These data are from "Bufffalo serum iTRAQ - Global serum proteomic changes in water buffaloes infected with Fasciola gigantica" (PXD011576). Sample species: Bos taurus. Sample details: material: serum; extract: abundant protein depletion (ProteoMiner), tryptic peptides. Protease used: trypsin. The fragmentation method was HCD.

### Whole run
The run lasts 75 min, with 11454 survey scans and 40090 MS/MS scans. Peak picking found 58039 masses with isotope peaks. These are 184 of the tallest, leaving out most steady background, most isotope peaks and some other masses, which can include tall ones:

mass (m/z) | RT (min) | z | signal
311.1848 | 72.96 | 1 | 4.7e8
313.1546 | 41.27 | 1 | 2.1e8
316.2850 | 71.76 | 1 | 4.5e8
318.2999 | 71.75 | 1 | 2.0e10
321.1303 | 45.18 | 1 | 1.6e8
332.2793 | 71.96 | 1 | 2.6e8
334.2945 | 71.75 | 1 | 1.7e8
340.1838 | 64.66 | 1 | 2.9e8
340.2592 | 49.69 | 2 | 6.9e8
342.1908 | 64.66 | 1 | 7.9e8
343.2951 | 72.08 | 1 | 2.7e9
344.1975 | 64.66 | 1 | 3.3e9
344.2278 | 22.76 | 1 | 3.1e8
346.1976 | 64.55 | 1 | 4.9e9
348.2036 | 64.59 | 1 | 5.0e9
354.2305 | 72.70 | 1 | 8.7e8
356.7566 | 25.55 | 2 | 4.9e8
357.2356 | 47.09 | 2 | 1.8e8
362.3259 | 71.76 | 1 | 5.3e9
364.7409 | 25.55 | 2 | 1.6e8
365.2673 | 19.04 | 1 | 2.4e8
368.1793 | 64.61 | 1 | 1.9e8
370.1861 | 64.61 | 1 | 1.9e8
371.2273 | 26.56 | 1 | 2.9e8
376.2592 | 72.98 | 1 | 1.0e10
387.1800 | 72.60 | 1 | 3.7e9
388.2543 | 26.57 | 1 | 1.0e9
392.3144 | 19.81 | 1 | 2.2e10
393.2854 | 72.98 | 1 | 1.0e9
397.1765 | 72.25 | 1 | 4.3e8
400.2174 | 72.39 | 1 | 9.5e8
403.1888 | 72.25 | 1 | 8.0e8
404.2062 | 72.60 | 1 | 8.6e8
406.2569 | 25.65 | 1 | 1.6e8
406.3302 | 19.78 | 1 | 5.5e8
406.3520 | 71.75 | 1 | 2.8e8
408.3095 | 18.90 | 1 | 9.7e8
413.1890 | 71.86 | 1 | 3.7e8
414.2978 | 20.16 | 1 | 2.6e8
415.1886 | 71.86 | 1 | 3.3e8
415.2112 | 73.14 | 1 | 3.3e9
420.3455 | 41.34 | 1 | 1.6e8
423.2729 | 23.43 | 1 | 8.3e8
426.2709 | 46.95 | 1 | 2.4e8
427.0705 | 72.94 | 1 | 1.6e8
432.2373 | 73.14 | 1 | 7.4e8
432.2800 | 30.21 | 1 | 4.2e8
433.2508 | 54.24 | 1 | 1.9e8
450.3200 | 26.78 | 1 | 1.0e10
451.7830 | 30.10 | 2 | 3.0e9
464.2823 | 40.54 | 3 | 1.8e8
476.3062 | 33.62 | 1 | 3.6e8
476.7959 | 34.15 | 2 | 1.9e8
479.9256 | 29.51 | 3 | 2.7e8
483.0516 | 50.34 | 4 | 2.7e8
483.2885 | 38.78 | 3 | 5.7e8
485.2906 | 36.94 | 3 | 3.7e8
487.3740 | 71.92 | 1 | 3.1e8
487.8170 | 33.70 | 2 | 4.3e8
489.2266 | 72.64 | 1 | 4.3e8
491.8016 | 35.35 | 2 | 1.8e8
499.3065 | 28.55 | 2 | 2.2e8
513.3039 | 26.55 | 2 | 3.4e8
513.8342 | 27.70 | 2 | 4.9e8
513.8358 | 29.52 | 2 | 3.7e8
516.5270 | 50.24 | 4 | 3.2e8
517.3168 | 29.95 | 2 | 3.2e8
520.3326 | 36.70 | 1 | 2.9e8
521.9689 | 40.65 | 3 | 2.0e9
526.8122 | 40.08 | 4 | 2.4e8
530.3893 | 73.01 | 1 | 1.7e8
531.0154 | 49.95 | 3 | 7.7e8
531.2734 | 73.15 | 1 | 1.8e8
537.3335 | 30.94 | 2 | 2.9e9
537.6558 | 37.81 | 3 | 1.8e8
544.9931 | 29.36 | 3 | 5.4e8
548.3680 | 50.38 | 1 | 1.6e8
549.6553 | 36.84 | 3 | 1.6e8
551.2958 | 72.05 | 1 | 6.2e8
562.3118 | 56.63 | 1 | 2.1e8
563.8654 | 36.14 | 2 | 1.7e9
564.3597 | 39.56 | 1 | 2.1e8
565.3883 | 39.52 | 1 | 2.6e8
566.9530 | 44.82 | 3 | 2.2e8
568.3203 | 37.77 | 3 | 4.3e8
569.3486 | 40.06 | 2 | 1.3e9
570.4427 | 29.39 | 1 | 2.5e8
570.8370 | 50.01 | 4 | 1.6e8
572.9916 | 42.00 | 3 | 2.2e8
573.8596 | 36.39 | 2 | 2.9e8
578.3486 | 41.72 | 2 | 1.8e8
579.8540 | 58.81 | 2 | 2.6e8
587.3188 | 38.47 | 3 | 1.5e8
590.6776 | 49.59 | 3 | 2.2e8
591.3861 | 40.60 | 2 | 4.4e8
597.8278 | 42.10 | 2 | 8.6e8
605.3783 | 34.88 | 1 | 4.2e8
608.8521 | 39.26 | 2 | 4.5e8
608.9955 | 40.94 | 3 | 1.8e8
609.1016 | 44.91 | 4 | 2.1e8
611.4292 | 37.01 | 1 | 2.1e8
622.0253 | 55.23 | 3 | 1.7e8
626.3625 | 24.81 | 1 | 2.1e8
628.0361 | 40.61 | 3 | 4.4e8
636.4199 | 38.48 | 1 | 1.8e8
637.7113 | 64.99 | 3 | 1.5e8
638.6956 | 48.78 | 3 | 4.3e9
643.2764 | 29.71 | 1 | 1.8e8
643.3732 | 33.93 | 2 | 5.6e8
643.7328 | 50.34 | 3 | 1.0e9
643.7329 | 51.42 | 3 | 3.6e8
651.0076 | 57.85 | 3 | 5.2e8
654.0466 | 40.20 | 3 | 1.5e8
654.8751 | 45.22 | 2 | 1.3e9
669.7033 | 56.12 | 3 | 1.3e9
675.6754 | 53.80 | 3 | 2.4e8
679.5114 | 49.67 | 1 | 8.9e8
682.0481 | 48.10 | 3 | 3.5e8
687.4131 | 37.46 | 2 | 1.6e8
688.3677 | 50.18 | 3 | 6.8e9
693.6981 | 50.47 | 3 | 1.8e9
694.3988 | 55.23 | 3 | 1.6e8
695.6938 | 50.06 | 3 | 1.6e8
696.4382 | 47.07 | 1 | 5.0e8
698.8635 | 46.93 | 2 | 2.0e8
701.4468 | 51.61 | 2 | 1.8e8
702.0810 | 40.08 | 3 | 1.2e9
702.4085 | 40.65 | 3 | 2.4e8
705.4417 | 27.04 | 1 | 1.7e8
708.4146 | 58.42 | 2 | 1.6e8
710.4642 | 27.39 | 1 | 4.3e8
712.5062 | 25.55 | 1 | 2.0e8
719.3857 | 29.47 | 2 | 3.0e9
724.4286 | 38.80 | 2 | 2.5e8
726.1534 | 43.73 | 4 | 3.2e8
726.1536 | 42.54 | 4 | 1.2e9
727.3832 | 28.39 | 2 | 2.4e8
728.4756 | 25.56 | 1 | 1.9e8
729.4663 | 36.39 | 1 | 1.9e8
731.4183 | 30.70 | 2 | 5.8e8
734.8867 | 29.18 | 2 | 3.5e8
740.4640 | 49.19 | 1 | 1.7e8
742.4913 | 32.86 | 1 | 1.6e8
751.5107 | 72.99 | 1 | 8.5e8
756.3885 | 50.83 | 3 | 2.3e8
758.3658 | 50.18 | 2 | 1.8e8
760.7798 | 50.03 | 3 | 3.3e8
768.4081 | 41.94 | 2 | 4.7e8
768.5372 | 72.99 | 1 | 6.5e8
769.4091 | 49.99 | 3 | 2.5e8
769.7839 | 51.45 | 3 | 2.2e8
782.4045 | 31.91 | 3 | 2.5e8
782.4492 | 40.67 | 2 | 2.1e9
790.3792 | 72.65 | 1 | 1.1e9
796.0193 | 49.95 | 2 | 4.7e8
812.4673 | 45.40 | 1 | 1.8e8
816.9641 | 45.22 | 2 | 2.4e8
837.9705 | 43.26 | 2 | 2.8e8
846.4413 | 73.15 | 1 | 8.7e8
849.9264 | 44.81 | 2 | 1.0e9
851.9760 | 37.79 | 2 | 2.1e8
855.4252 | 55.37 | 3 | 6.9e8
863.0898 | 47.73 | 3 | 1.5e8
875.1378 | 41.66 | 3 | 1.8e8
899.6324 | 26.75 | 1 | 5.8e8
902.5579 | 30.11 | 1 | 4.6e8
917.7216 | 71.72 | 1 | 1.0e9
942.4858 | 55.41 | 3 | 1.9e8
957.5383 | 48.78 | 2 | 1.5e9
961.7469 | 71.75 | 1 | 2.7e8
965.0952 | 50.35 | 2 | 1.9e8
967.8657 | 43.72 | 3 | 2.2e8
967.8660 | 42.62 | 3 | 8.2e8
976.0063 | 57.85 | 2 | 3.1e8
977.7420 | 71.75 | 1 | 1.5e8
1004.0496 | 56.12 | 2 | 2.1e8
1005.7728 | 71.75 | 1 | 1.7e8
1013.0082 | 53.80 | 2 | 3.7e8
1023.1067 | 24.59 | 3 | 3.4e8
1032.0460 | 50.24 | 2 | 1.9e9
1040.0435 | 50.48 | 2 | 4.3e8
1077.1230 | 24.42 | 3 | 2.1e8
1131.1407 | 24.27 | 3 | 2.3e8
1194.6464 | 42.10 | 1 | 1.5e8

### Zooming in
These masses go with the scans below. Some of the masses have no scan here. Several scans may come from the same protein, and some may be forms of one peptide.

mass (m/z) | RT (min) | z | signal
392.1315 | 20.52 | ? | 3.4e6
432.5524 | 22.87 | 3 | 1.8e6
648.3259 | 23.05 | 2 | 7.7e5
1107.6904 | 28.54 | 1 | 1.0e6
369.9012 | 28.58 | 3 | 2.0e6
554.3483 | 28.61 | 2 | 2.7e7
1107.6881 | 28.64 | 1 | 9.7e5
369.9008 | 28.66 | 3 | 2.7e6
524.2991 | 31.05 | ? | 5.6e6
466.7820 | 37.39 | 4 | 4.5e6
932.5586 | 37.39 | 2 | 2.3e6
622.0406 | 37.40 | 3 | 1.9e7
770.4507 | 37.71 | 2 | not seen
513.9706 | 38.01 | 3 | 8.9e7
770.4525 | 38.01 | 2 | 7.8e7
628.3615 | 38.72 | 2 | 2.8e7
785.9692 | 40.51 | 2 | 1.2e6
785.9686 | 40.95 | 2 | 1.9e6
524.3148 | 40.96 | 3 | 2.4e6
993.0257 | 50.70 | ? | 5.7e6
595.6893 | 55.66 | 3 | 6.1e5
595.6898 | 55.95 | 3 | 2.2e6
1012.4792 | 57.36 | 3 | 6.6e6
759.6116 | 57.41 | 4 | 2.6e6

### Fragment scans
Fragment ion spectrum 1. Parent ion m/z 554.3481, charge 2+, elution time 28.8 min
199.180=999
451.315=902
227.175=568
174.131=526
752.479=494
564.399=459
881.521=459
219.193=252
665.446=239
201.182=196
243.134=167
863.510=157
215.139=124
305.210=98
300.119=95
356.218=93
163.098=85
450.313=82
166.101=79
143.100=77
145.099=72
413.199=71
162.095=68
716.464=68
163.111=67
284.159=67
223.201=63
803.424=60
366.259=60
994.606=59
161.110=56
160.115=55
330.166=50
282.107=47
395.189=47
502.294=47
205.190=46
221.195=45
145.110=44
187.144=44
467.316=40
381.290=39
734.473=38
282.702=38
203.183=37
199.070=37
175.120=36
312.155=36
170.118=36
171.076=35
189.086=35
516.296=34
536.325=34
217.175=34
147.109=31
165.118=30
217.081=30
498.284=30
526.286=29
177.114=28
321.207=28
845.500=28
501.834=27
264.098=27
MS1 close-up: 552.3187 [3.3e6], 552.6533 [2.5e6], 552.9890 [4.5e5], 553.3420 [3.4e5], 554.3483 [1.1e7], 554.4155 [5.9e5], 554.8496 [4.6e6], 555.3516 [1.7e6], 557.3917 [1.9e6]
Peak annotations:
451.315  y1
564.399  y2
665.446  y3
752.479  y4
881.521  y5
994.606  y6
227.175  b2
356.218  b3
734.473  y4-H2O
863.510  y5-H2O
526.286  b5-H2O
199.180  a2
171.076  internal ST-H2O
187.144  internal TL-CO
189.086  internal ST
199.070  internal ES-H2O
215.139  internal TL
217.081  internal ES
243.134  internal LE
312.155  internal LES-H2O
330.166  internal LES
305.210  intact tag
Leading candidate: ILESTLK[iTRAQ8plex]
Posterior probability: 0.99

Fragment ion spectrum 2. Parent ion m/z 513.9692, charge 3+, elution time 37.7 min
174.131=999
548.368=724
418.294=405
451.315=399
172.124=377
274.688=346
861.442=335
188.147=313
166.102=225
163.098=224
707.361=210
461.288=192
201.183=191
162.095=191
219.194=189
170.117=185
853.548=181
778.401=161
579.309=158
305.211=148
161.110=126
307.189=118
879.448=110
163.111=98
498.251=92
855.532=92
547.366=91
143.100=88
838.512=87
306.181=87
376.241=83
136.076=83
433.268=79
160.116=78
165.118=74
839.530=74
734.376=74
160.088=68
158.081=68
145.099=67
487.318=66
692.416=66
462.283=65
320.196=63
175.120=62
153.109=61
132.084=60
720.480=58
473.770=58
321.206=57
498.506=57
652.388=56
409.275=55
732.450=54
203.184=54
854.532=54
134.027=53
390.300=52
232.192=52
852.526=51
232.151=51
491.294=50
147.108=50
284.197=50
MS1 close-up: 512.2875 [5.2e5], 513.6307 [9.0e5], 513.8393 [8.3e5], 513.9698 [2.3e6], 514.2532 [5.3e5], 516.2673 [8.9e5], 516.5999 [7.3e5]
Peak annotations:
451.315  y1
548.368  y2
274.688  y2²⁺
418.294  b1
579.309  b2
707.361  b3
778.401  b4
879.448  b5
861.442  b5-H2O
390.300  a1
305.211  intact tag
Leading candidate: [+304.2054]-LC[+58.0055]QATLPK[+304.2054]
Posterior probability: 0.90

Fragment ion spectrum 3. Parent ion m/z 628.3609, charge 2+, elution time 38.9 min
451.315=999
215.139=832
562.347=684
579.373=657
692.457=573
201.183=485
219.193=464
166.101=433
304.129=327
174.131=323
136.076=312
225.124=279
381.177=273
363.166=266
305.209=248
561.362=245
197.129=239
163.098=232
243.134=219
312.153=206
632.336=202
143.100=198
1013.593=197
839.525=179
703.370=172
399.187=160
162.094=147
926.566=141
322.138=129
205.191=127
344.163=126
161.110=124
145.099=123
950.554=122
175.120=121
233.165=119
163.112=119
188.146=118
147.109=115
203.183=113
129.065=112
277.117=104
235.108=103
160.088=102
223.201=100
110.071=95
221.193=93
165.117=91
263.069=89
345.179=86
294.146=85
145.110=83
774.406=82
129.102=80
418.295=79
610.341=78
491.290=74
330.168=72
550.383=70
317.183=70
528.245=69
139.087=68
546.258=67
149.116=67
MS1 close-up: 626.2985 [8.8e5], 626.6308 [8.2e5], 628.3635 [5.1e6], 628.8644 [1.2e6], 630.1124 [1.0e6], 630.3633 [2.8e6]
Peak annotations:
451.315  y1
579.373  y2
692.457  y3
839.525  y4
926.566  y5
1013.593  y6
243.134  b2
330.168  b3
561.362  y2-H2O
562.347  y2-NH3
225.124  b2-H2O
312.153  b3-H2O
399.187  b4-H2O
546.258  b5-H2O
215.139  a2
304.129  internal SSF-H2O
322.138  internal SSF
305.209  intact tag
Leading candidate: ELSSFIQK[iTRAQ8plex]
Posterior probability: 0.99

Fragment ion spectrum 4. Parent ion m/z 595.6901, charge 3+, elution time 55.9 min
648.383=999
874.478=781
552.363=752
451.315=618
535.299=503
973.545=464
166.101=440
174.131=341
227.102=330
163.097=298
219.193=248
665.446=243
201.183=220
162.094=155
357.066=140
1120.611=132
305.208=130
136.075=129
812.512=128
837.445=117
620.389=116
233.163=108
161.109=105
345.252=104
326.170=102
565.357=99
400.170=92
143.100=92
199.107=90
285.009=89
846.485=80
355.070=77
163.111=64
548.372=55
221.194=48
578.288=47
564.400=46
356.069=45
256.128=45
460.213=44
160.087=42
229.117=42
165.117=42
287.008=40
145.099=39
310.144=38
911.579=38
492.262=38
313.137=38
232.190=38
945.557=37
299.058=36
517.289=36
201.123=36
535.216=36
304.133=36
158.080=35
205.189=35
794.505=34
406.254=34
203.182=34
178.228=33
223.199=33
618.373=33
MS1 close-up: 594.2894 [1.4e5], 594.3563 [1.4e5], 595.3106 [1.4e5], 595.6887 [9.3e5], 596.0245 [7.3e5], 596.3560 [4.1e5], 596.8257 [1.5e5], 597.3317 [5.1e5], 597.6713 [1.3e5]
Peak annotations:
451.315  y1
552.363  y2
665.446  y3
812.512  y4
911.579  y5
406.254  b1
535.299  b2
648.383  b3
874.478  b5
973.545  b6
1120.611  b7
794.505  y4-H2O
517.289  b2-H2O
620.389  a3
846.485  a5
199.107  internal PE-CO
201.123  internal EV-CO
227.102  internal PE
229.117  internal EV
326.170  internal PEV
Leading candidate: [iTRAQ8plex]-TQ[Deamidated]IPEVFLTK[iTRAQ8plex]
Posterior probability: 0.99

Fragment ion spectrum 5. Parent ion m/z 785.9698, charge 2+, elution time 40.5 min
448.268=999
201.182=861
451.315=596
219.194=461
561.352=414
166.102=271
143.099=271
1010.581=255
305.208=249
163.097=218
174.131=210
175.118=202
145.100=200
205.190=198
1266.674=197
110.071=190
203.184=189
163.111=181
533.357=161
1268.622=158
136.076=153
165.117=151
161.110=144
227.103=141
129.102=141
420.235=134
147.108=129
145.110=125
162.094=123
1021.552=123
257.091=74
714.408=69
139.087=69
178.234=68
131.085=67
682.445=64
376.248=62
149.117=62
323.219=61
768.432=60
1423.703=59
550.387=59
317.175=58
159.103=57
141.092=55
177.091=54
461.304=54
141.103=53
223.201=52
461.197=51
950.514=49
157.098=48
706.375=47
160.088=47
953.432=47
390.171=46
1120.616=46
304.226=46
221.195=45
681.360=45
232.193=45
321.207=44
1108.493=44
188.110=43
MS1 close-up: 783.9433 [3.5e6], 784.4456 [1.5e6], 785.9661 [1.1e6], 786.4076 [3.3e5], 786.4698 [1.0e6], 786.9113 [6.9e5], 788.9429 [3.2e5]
Peak annotations:
451.315  y1
550.387  y2
1010.581  y6
448.268  b1
561.352  b2
950.514  b5
1021.552  b6
1120.616  b7
533.357  a2
136.076  immonium Y
Leading candidate: [iTRAQ8plex]-E[Methyl]LPEYAVK[iTRAQ8plex]
Posterior probability: 0.90

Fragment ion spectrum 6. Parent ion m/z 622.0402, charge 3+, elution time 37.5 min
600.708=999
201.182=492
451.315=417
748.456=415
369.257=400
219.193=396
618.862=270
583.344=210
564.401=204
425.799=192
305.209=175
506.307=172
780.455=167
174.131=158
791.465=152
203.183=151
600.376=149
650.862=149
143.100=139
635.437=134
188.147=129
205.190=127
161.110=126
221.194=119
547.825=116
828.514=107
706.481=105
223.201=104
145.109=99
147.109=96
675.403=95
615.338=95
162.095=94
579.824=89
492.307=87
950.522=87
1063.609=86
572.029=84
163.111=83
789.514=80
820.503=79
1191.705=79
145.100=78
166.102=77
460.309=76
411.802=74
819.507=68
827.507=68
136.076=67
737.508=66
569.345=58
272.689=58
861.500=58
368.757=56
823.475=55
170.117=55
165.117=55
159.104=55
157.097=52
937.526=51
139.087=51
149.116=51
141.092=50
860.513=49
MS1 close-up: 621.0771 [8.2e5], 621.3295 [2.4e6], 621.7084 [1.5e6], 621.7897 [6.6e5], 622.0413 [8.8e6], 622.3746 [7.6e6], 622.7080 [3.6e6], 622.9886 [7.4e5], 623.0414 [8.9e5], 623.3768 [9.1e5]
Peak annotations:
451.315  y1
564.401  y2
635.437  y3
706.481  y4
737.508  b1
369.257  b1²⁺
425.799  b2²⁺
506.307  b3²⁺
579.824  b4²⁺
615.338  b5²⁺
650.862  b6²⁺
789.514  y5-CH4SO
950.522  y6-CH4SO
1063.609  y7-CH4SO
600.708  parent-CH4SO³⁺
305.209  intact tag
Leading candidate: [+304.2054]-K[+304.2054]LC[+58.0055]M[+15.9949]AALK[+304.2054]
Posterior probability: 0.90

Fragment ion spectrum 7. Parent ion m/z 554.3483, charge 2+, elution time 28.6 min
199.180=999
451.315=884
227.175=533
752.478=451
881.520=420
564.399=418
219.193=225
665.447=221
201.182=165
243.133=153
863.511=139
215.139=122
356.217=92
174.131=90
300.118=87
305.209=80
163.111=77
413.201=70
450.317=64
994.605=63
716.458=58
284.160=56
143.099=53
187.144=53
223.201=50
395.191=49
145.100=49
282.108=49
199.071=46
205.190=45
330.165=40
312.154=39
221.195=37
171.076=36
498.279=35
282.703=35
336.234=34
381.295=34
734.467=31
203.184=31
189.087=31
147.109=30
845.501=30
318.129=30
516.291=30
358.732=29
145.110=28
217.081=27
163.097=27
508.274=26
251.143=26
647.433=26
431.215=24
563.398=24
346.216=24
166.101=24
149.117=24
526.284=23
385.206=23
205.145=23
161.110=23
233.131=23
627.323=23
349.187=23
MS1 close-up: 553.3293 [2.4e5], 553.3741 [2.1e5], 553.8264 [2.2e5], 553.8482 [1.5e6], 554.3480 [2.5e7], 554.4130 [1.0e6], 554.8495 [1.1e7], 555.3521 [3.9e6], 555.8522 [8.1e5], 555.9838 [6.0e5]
The same precursor as scan 1 and at about the same time. Shared peaks include that scan's b2, b3, y1, y2, y3, y4, y5 and y6.
Peak annotations:
451.315  y1
564.399  y2
665.447  y3
752.478  y4
881.520  y5
994.605  y6
227.175  b2
356.217  b3
647.433  y3-H2O
734.467  y4-H2O
863.511  y5-H2O
526.284  b5-H2O
199.180  a2
171.076  internal ST-H2O
187.144  internal TL-CO
189.087  internal ST
199.071  internal ES-H2O
215.139  internal TL
217.081  internal ES
243.133  internal LE
300.118  internal EST-H2O
312.154  internal LES-H2O
318.129  internal EST
330.165  internal LES
305.209  intact tag
Leading candidate: ILESTLK[iTRAQ8plex]
Posterior probability: 0.99

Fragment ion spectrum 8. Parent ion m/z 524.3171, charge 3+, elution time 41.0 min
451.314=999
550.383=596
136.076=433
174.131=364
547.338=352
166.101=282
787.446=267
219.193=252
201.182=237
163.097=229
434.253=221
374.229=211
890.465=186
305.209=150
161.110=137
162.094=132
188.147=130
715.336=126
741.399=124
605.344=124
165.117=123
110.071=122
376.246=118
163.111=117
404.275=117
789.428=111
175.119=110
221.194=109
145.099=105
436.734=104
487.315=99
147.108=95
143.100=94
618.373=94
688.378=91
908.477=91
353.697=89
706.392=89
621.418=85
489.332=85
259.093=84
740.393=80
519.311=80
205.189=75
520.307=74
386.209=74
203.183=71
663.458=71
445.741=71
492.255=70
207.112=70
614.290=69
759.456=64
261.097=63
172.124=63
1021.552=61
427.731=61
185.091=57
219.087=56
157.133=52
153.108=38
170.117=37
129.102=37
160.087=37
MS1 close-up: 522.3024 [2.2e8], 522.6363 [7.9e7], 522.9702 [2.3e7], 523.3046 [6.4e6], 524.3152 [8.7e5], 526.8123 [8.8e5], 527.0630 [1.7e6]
The same neutral mass as scan 5, in a different charge state and at about the same time. A modification may sit on another residue here, which would move the fragments between the two sites. Recurring here: scan 5's b6, y1 and y2.
Peak annotations:
451.314  y1
550.383  y2
621.418  y3
434.253  b1
547.338  b2
787.446  b4
1021.552  b6
759.456  a4
136.076  immonium Y
305.209  intact tag
Leading candidate: [iTRAQ8plex]-ELPE[Methyl]YAVK[iTRAQ8plex]
Posterior probability: 0.90

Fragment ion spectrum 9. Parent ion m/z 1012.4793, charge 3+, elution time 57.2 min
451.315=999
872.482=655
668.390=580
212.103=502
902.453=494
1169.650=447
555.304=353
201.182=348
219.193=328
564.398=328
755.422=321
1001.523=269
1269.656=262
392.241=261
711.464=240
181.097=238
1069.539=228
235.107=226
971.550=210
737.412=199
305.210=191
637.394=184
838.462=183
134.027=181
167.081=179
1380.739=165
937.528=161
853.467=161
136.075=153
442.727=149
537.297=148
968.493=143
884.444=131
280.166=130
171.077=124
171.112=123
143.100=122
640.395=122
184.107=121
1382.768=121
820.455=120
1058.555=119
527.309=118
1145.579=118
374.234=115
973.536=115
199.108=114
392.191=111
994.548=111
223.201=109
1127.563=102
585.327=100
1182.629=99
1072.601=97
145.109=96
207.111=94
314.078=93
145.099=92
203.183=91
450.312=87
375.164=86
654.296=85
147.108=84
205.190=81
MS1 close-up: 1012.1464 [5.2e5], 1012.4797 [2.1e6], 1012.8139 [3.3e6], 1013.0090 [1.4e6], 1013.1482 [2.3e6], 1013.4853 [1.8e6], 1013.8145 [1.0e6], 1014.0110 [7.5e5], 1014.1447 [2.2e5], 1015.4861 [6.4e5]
Peak annotations:
451.315  y1
564.398  y2
711.464  y3
872.482  y4
971.550  y5
1072.601  y6
1169.650  y7
585.327  y7²⁺
1380.739  y9
392.241  b1
555.304  b2
668.390  b3
755.422  b4
902.453  b5
1001.523  b6
1058.555  b7
1145.579  b8
537.297  b2-H2O
737.412  b4-H2O
838.462  b5-CH4SO
884.444  b5-H2O
937.528  b6-CH4SO
994.548  b7-CH4SO
1127.563  b8-H2O
527.309  a2
640.395  a3
171.112  internal PT-CO
181.097  internal PT-H2O
184.107  internal PN-CO
199.108  internal PT
212.103  internal PN
136.075  immonium Y
305.210  intact tag
Leading candidate: [+304.2054]-SYLSM[+15.9949]VGSC[+58.0055]C[+58.0055]TSPNPTVC[+58.0055]FLK[+304.2054]
Posterior probability: 0.90

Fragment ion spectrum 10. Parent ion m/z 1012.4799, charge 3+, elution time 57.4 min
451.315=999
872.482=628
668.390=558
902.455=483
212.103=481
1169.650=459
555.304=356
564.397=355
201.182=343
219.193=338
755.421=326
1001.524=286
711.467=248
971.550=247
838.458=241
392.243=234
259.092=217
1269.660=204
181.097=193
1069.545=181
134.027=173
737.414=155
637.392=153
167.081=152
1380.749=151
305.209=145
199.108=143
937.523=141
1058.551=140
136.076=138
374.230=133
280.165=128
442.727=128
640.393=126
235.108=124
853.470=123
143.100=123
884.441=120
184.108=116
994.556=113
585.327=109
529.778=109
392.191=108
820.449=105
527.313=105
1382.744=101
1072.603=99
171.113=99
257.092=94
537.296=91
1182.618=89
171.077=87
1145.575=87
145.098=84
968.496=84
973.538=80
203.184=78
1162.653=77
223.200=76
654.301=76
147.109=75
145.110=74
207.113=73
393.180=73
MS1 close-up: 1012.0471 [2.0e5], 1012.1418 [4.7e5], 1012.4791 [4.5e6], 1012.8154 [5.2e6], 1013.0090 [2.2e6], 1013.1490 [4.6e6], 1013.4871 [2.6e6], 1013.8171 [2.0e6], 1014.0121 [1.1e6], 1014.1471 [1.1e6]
Same precursor as scan 9 and at about the same time. The peaks in common include scan 9's y2, y3, y4, y5, y6, y7, y7²⁺ and y9.
Peak annotations:
451.315  y1
564.397  y2
711.467  y3
872.482  y4
971.550  y5
1072.603  y6
1169.650  y7
585.327  y7²⁺
1380.749  y9
392.243  b1
555.304  b2
668.390  b3
755.421  b4
902.455  b5
1001.524  b6
1058.551  b7
1145.575  b8
537.296  b2-H2O
737.414  b4-H2O
838.458  b5-CH4SO
884.441  b5-H2O
937.523  b6-CH4SO
527.313  a2
640.393  a3
171.113  internal PT-CO
181.097  internal PT-H2O
184.108  internal PN-CO
199.108  internal PT
212.103  internal PN
136.076  immonium Y
305.209  intact tag
Leading candidate: [+304.2054]-SYLSM[+15.9949]VGSC[+58.0055]C[+58.0055]TSPNPTVC[+58.0055]FLK[+304.2054]
Posterior probability: 0.90

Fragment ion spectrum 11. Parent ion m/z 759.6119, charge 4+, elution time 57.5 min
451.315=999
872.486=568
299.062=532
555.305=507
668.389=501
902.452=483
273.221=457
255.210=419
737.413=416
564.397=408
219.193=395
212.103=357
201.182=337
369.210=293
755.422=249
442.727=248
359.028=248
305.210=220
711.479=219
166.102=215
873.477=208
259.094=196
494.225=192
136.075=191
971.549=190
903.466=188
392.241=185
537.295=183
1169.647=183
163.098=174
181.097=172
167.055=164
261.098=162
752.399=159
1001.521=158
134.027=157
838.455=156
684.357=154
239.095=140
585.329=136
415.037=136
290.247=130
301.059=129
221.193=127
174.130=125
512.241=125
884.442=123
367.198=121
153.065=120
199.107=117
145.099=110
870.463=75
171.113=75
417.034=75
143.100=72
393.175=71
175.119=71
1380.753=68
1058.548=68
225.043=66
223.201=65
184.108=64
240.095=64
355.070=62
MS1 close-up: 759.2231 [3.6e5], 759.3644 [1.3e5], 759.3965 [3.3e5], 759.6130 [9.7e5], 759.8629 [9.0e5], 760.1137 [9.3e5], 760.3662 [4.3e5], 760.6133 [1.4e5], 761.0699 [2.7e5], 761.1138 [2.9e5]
The same neutral mass as scan 10, in a different charge state and at about the same time. The peaks in common include that scan's y1, y2, y3, y4, y5, y7, y7²⁺ and y9.
Peak annotations:
451.315  y1
564.397  y2
711.479  y3
872.486  y4
971.549  y5
1169.647  y7
585.329  y7²⁺
1380.753  y9
392.241  b1
555.305  b2
668.389  b3
755.422  b4
902.452  b5
1001.521  b6
1058.548  b7
537.295  b2-H2O
737.413  b4-H2O
838.455  b5-CH4SO
884.442  b5-H2O
171.113  internal PT-CO
181.097  internal PT-H2O
184.108  internal PN-CO
199.107  internal PT
212.103  internal PN
136.075  immonium Y
305.210  intact tag
Leading candidate: [+304.2054]-SYLSM[+15.9949]VGSC[+58.0055]C[+58.0055]TSPNPTVC[+58.0055]FLK[+304.2054]
Posterior probability: 0.90

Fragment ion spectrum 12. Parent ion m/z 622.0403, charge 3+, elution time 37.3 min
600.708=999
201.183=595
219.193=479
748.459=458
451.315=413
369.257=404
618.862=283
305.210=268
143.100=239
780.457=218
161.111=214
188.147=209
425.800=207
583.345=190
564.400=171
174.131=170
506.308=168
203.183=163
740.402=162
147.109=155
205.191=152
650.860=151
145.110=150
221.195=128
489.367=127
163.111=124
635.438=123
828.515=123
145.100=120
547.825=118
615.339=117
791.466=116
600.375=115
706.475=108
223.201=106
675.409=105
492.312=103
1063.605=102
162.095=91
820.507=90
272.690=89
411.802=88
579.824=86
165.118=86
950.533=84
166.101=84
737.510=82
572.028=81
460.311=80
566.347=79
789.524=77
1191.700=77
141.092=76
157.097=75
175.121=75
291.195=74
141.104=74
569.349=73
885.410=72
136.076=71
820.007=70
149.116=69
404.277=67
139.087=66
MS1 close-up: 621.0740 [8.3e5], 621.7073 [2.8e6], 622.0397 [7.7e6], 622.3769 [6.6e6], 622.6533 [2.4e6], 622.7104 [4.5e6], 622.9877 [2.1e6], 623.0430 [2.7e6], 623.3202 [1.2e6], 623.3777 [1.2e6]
Same precursor as scan 6 and at about the same time. Recurring here: that scan's b3²⁺, b4²⁺, b5²⁺, b6²⁺, y1, y2, y3 and y4.
Peak annotations:
451.315  y1
564.400  y2
635.438  y3
706.475  y4
737.510  b1
369.257  b1²⁺
425.800  b2²⁺
506.308  b3²⁺
579.824  b4²⁺
615.339  b5²⁺
650.860  b6²⁺
1063.605  y7-CH4SO
600.708  parent-CH4SO³⁺
305.210  intact tag
Leading candidate: [+304.2054]-K[+304.2054]LC[+58.0055]M[+15.9949]AALK[+304.2054]
Posterior probability: 0.90

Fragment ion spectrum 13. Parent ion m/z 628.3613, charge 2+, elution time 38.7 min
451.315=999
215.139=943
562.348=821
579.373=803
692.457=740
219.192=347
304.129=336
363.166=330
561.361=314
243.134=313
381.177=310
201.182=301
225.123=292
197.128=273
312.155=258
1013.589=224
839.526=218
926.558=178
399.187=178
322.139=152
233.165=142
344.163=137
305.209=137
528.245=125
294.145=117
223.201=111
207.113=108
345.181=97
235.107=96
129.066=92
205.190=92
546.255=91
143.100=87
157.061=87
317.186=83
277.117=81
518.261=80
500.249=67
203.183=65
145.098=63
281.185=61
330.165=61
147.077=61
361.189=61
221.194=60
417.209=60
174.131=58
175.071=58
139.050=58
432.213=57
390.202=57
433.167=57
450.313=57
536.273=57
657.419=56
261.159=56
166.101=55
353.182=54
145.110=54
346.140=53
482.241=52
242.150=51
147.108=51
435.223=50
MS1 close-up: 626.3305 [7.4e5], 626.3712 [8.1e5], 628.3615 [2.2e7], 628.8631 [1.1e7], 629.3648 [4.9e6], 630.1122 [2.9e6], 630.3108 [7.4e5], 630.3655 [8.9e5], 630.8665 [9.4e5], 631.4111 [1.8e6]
Same precursor as scan 3 and at about the same time. Recurring here: that scan's b2, b3, y1, y2, y3, y4, y5 and y6.
Peak annotations:
451.315  y1
579.373  y2
692.457  y3
839.526  y4
926.558  y5
1013.589  y6
243.134  b2
330.165  b3
561.361  y2-H2O
562.348  y2-NH3
225.123  b2-H2O
312.155  b3-H2O
399.187  b4-H2O
546.255  b5-H2O
215.139  a2
147.077  internal SS-CO
157.061  internal SS-H2O
175.071  internal SS
207.113  internal SF-CO
233.165  internal FI-CO
235.107  internal SF
242.150  internal IQ
261.159  internal FI
304.129  internal SSF-H2O
322.139  internal SSF
435.223  internal LSSF
305.209  intact tag
Leading candidate: ELSSFIQK[iTRAQ8plex]
Posterior probability: 0.99

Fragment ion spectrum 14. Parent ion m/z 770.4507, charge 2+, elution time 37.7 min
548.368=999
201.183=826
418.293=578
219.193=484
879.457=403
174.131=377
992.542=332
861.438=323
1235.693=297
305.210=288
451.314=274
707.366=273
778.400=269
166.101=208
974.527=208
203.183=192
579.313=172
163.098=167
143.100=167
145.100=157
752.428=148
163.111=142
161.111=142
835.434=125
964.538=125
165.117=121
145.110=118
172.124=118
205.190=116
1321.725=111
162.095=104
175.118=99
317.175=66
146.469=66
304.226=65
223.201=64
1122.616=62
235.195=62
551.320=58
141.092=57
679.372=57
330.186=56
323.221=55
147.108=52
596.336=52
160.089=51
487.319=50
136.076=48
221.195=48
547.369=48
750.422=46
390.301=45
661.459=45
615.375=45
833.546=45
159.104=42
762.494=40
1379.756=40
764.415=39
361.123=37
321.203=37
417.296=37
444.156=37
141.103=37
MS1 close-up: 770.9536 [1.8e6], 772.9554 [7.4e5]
The same neutral mass as scan 2, in a different charge state and at about the same time. The peaks in common include scan 2's b1, b2, b3, b4, b5, y1 and y2.
Peak annotations:
451.314  y1
548.368  y2
661.459  y3
762.494  y4
833.546  y5
1122.616  y7
418.293  b1
579.313  b2
707.366  b3
778.400  b4
879.457  b5
992.542  b6
861.438  b5-H2O
974.527  b6-H2O
390.301  a1
551.320  a2
679.372  a3
964.538  a6
305.210  intact tag
Leading candidate: [+304.2054]-LC[+58.0055]QATLPK[+304.2054]
Posterior probability: 0.90

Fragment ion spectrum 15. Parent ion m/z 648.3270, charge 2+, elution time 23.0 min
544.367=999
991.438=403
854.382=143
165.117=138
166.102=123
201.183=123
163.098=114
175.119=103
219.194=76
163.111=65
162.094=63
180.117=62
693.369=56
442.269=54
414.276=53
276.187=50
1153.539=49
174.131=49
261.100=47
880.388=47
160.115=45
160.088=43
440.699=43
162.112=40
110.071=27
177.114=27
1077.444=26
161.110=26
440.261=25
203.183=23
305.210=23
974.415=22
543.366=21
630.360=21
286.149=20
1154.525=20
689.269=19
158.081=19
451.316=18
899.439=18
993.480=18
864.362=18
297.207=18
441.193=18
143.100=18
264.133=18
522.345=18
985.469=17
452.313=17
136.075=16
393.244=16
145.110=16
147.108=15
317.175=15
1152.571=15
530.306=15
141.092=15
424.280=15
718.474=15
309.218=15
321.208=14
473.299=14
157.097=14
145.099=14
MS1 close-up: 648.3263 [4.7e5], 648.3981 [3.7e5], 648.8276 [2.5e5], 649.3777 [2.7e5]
Peak annotations:
175.119  y1
530.306  y4
693.369  y5
854.382  y6
442.269  b1
880.388  b4
440.699  b4²⁺
993.480  b5
286.149  y2-NH3
414.276  a1
110.071  immonium H
136.075  immonium Y
305.210  intact tag
Leading candidate: [+304.2054]-HC[+58.0055]YNIQR
Posterior probability: 0.90

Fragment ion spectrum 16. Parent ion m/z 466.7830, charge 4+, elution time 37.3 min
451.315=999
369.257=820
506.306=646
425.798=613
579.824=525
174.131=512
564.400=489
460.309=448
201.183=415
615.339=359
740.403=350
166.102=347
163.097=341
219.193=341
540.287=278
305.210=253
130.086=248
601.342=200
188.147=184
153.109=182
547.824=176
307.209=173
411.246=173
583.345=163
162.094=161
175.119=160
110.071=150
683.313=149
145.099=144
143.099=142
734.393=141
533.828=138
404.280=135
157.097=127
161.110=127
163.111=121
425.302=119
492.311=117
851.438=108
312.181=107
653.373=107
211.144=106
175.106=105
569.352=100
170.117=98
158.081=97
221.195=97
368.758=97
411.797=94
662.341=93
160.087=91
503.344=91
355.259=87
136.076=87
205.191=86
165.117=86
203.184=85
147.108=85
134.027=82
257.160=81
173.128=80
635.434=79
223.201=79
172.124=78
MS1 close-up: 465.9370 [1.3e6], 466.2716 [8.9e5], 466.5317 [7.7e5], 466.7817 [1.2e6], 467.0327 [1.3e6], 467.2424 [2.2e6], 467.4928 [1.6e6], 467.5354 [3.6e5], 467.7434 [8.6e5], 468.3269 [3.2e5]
The same neutral mass as scan 12, at another charge and at about the same time. Shared peaks include that scan's b1²⁺, b2²⁺, b3²⁺, b4²⁺, b5²⁺, y1, y2 and y3.
Peak annotations:
451.315  y1
564.400  y2
635.434  y3
369.257  b1²⁺
425.798  b2²⁺
506.306  b3²⁺
579.824  b4²⁺
615.339  b5²⁺
305.210  intact tag
Leading candidate: [+304.2054]-K[+304.2054]LC[+58.0055]M[+15.9949]AALK[+304.2054]
Posterior probability: 0.90

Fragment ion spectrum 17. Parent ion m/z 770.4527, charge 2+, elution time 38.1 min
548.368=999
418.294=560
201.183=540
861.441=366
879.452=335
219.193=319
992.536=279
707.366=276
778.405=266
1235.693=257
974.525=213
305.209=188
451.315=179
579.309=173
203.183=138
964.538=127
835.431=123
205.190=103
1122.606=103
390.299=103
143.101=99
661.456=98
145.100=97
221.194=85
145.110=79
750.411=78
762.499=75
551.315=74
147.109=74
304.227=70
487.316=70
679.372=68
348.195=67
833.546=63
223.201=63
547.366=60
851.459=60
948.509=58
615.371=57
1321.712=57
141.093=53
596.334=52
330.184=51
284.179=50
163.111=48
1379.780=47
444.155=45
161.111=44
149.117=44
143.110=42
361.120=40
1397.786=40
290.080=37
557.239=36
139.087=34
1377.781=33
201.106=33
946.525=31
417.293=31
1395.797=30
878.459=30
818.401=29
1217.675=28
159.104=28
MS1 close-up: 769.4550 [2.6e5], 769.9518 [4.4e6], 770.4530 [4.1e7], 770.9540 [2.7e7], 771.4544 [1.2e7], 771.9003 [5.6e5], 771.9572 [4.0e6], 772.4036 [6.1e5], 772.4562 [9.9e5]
The same precursor as scan 14 and at about the same time. Recurring here: that scan's b4, b5, b6, y1, y2, y3, y4 and y7.
Peak annotations:
451.315  y1
548.368  y2
661.456  y3
762.499  y4
1122.606  y7
418.294  b1
579.309  b2
707.366  b3
778.405  b4
879.452  b5
992.536  b6
861.441  b5-H2O
974.525  b6-H2O
390.299  a1
551.315  a2
679.372  a3
750.411  a4
851.459  a5
964.538  a6
290.080  internal C[+58.0055]Q
305.209  intact tag
Leading candidate: [+304.2054]-LC[+58.0055]QATLPK[+304.2054]
Posterior probability: 0.90

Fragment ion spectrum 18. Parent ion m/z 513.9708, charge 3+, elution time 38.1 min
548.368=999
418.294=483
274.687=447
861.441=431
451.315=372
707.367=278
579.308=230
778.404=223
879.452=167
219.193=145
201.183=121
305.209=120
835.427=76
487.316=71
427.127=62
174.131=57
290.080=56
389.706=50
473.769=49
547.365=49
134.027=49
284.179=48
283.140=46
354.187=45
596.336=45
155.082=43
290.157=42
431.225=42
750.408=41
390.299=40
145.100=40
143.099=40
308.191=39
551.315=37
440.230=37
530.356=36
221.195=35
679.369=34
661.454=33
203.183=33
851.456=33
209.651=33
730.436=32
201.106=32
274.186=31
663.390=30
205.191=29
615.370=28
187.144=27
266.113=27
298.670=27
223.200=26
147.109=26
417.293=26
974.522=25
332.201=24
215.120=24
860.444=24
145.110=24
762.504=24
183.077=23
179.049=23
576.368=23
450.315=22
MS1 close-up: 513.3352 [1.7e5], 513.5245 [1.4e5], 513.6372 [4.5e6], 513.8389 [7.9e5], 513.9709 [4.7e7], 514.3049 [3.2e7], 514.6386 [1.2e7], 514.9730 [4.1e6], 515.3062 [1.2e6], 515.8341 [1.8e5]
Same neutral mass as scan 17, at another charge and at about the same time. Recurring here: that scan's b2, b3, b4, b5, y1, y2, y3 and y4.
Peak annotations:
451.315  y1
548.368  y2
274.687  y2²⁺
661.454  y3
762.504  y4
418.294  b1
579.308  b2
707.367  b3
778.404  b4
879.452  b5
530.356  y2-H2O
861.441  b5-H2O
974.522  b6-H2O
390.299  a1
551.315  a2
679.369  a3
750.408  a4
851.456  a5
290.080  internal C[+58.0055]Q
305.209  intact tag
Leading candidate: [+304.2054]-LC[+58.0055]QATLPK[+304.2054]
Posterior probability: 0.90

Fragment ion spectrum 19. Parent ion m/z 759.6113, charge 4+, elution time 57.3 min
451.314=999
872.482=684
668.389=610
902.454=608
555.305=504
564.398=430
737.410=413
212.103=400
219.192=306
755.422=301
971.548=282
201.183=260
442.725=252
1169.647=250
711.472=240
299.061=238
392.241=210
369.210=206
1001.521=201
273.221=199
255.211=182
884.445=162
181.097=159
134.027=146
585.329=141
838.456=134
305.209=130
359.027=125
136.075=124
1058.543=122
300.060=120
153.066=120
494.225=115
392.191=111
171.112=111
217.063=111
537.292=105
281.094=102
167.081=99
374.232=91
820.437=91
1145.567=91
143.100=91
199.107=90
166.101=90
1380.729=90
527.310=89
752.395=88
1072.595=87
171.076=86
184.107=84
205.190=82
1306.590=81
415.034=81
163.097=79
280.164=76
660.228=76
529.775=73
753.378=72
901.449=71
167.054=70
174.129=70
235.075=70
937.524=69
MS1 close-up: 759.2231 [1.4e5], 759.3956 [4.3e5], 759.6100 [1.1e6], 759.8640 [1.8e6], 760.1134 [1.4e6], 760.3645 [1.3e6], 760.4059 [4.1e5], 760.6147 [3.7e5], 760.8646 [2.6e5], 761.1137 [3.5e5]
Same neutral mass as scan 9, at another charge and at about the same time. Shared peaks include that scan's y2, y3, y4, y5, y6, y7, y7²⁺ and y9.
Peak annotations:
451.314  y1
564.398  y2
711.472  y3
872.482  y4
971.548  y5
1072.595  y6
1169.647  y7
585.329  y7²⁺
1380.729  y9
392.241  b1
555.305  b2
668.389  b3
755.422  b4
902.454  b5
1001.521  b6
1058.543  b7
1145.567  b8
1306.590  b9
537.292  b2-H2O
737.410  b4-H2O
838.456  b5-CH4SO
884.445  b5-H2O
937.524  b6-CH4SO
527.310  a2
171.112  internal PT-CO
181.097  internal PT-H2O
184.107  internal PN-CO
199.107  internal PT
212.103  internal PN
217.063  internal SM[+15.9949]-H2O
235.075  internal SM[+15.9949]
136.075  immonium Y
305.209  intact tag
Leading candidate: [+304.2054]-SYLSM[+15.9949]VGSC[+58.0055]C[+58.0055]TSPNPTVC[+58.0055]FLK[+304.2054]
Posterior probability: 0.90

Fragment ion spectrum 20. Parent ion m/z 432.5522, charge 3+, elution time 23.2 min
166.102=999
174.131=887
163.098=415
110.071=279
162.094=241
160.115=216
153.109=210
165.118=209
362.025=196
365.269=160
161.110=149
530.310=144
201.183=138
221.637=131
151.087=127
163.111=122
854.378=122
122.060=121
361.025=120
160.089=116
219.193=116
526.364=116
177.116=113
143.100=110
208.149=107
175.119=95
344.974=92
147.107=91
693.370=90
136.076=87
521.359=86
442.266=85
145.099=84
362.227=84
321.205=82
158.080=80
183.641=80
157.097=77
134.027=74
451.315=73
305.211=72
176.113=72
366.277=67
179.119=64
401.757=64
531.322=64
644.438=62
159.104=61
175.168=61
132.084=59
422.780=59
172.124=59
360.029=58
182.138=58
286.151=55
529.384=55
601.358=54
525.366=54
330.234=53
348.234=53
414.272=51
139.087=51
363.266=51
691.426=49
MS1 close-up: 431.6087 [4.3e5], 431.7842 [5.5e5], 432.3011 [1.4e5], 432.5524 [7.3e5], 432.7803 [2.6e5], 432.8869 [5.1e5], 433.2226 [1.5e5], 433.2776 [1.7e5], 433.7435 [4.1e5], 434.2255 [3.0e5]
The same neutral mass as scan 15, at another charge and at about the same time. Recurring here: scan 15's b1, y1, y4, y5 and y6.
Peak annotations:
175.119  y1
530.310  y4
693.370  y5
854.378  y6
442.266  b1
221.637  b1²⁺
286.151  y2-NH3
414.272  a1
110.071  immonium H
136.076  immonium Y
305.211  intact tag
Leading candidate: [+304.2054]-HC[+58.0055]YNIQR
Posterior probability: 0.90

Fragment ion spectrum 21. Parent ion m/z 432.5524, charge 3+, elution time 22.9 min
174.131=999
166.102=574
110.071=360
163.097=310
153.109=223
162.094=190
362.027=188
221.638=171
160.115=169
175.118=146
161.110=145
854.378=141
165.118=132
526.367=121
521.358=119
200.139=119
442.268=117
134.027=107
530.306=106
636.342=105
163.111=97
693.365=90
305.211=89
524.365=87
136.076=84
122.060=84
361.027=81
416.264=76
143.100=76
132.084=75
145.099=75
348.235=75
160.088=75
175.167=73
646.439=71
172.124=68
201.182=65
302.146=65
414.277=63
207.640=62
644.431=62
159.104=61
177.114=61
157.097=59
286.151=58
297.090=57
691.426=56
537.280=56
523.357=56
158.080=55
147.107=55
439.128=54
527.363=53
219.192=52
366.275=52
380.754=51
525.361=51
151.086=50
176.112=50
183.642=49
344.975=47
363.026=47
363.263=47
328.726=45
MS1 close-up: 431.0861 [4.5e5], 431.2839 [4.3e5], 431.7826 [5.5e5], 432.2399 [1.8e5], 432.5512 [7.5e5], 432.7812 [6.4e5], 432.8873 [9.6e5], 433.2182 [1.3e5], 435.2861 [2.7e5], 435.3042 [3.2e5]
Same precursor as scan 20 and at about the same time. The peaks in common include that scan's b1, b1²⁺, y1, y4, y5 and y6.
Peak annotations:
175.118  y1
416.264  y3
530.306  y4
693.365  y5
854.378  y6
442.268  b1
221.638  b1²⁺
302.146  b2²⁺
286.151  y2-NH3
414.277  a1
439.128  internal C[+58.0055]YN
110.071  immonium H
136.076  immonium Y
305.211  intact tag
Leading candidate: [+304.2054]-HC[+58.0055]YNIQR
Posterior probability: 0.90

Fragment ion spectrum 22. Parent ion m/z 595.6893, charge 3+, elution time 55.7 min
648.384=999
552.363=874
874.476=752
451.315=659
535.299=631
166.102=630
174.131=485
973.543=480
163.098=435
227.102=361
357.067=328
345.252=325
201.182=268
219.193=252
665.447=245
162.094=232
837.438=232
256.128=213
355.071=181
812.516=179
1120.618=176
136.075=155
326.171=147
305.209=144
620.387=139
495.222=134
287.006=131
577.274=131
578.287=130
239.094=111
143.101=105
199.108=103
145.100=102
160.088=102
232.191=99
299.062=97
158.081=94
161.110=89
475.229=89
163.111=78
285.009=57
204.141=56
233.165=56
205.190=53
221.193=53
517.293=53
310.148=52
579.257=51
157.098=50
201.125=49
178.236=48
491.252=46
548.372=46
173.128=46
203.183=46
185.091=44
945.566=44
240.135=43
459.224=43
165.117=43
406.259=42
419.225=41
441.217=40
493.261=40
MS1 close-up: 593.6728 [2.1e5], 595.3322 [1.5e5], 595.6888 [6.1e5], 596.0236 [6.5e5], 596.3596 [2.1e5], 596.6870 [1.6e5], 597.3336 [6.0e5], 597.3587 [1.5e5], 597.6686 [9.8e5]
Same precursor as scan 4 and at about the same time. Recurring here: scan 4's b3, b5, b6, b7, y1, y2, y3 and y4.
Peak annotations:
451.315  y1
552.363  y2
665.447  y3
812.516  y4
406.259  b1
535.299  b2
648.384  b3
874.476  b5
973.543  b6
1120.618  b7
517.293  b2-H2O
620.387  a3
199.108  internal PE-CO
227.102  internal PE
326.171  internal PEV
305.209  intact tag
Leading candidate: [iTRAQ8plex]-TQ[Deamidated]IPEVFLTK[iTRAQ8plex]
Posterior probability: 0.99

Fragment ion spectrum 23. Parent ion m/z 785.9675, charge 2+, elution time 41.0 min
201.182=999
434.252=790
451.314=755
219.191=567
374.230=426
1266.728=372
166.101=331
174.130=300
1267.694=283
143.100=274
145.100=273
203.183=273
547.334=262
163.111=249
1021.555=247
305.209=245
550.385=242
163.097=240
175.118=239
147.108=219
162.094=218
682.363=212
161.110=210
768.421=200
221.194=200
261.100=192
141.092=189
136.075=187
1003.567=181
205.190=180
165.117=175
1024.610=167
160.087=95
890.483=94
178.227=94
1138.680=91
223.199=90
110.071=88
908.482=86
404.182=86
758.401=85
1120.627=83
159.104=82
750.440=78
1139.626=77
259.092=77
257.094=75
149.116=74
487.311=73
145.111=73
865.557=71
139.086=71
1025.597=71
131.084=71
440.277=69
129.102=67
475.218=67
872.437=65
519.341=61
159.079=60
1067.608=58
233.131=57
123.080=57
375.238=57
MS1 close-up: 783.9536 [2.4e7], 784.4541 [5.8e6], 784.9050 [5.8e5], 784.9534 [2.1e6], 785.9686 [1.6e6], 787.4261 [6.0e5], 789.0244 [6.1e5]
Same precursor as scan 5 and at about the same time. A modification may sit on another residue here, which would move the fragments between the two sites. The peaks in common include scan 5's b6, b7, y1 and y2.
Peak annotations:
451.314  y1
550.385  y2
1024.610  y6
434.252  b1
547.334  b2
1021.555  b6
1120.627  b7
519.341  a2
404.182  internal PE[Methyl]Y
475.218  internal PE[Methyl]YA
136.075  immonium Y
Leading candidate: [iTRAQ8plex]-ELPE[Methyl]YAVK[iTRAQ8plex]
Posterior probability: 0.85

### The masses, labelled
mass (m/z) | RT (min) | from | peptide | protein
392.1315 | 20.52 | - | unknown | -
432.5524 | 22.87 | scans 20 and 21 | [+304.2054]-HC[+58.0055]YNIQR | CFP
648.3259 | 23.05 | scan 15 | [+304.2054]-HC[+58.0055]YNIQR | CFP
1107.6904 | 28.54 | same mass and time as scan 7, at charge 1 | ILESTLK[iTRAQ8plex] | GC
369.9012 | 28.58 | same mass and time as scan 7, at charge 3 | ILESTLK[iTRAQ8plex] | GC
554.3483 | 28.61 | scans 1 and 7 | ILESTLK[iTRAQ8plex] | GC
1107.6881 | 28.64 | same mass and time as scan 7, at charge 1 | ILESTLK[iTRAQ8plex] | GC
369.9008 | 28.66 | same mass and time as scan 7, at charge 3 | ILESTLK[iTRAQ8plex] | GC
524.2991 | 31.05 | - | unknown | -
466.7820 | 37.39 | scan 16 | [+304.2054]-K[+304.2054]LC[+58.0055]M[+15.9949]AALK[+304.2054] | GC
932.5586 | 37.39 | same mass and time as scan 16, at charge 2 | [+304.2054]-K[+304.2054]LC[+58.0055]M[+15.9949]AALK[+304.2054] | GC
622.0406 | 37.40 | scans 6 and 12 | [+304.2054]-K[+304.2054]LC[+58.0055]M[+15.9949]AALK[+304.2054] | GC
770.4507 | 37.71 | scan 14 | [+304.2054]-LC[+58.0055]QATLPK[+304.2054] | CFP
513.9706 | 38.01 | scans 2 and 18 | [+304.2054]-LC[+58.0055]QATLPK[+304.2054] | CFP
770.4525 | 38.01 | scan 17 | [+304.2054]-LC[+58.0055]QATLPK[+304.2054] | CFP
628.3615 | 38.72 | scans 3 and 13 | ELSSFIQK[iTRAQ8plex] | GC
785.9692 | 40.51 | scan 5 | [iTRAQ8plex]-E[Methyl]LPEYAVK[iTRAQ8plex] | GC
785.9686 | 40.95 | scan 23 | [iTRAQ8plex]-ELPE[Methyl]YAVK[iTRAQ8plex] | GC
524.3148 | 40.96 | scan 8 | [iTRAQ8plex]-ELPE[Methyl]YAVK[iTRAQ8plex] | GC
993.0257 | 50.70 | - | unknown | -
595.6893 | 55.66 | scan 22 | [iTRAQ8plex]-TQ[Deamidated]IPEVFLTK[iTRAQ8plex] | GC
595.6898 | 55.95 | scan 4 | [iTRAQ8plex]-TQ[Deamidated]IPEVFLTK[iTRAQ8plex] | GC
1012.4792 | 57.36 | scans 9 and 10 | [+304.2054]-SYLSM[+15.9949]VGSC[+58.0055]C[+58.0055]TSPNPTVC[+58.0055]FLK[+304.2054] | GC
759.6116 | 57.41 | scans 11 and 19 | [+304.2054]-SYLSM[+15.9949]VGSC[+58.0055]C[+58.0055]TSPNPTVC[+58.0055]FLK[+304.2054] | GC

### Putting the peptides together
- Scans 1, 3, 4, 5, 6, 7, 8, 9, 10, 11, 12, 13, 16, 19, 22 and 23: 6 peptides of Vitamin D-binding protein (GC, Q3MHN5, Bos taurus). These scans cover residues 120-127, 181-201, 276-283, 353-369 and 394-401 of its 474 residues.
- Scans 2, 14, 15, 17, 18, 20 and 21: 2 peptides of Complement factor properdin (CFP, Q17QC8, Bos taurus). These scans cover residues 369-375 and 406-413 of its 464 residues.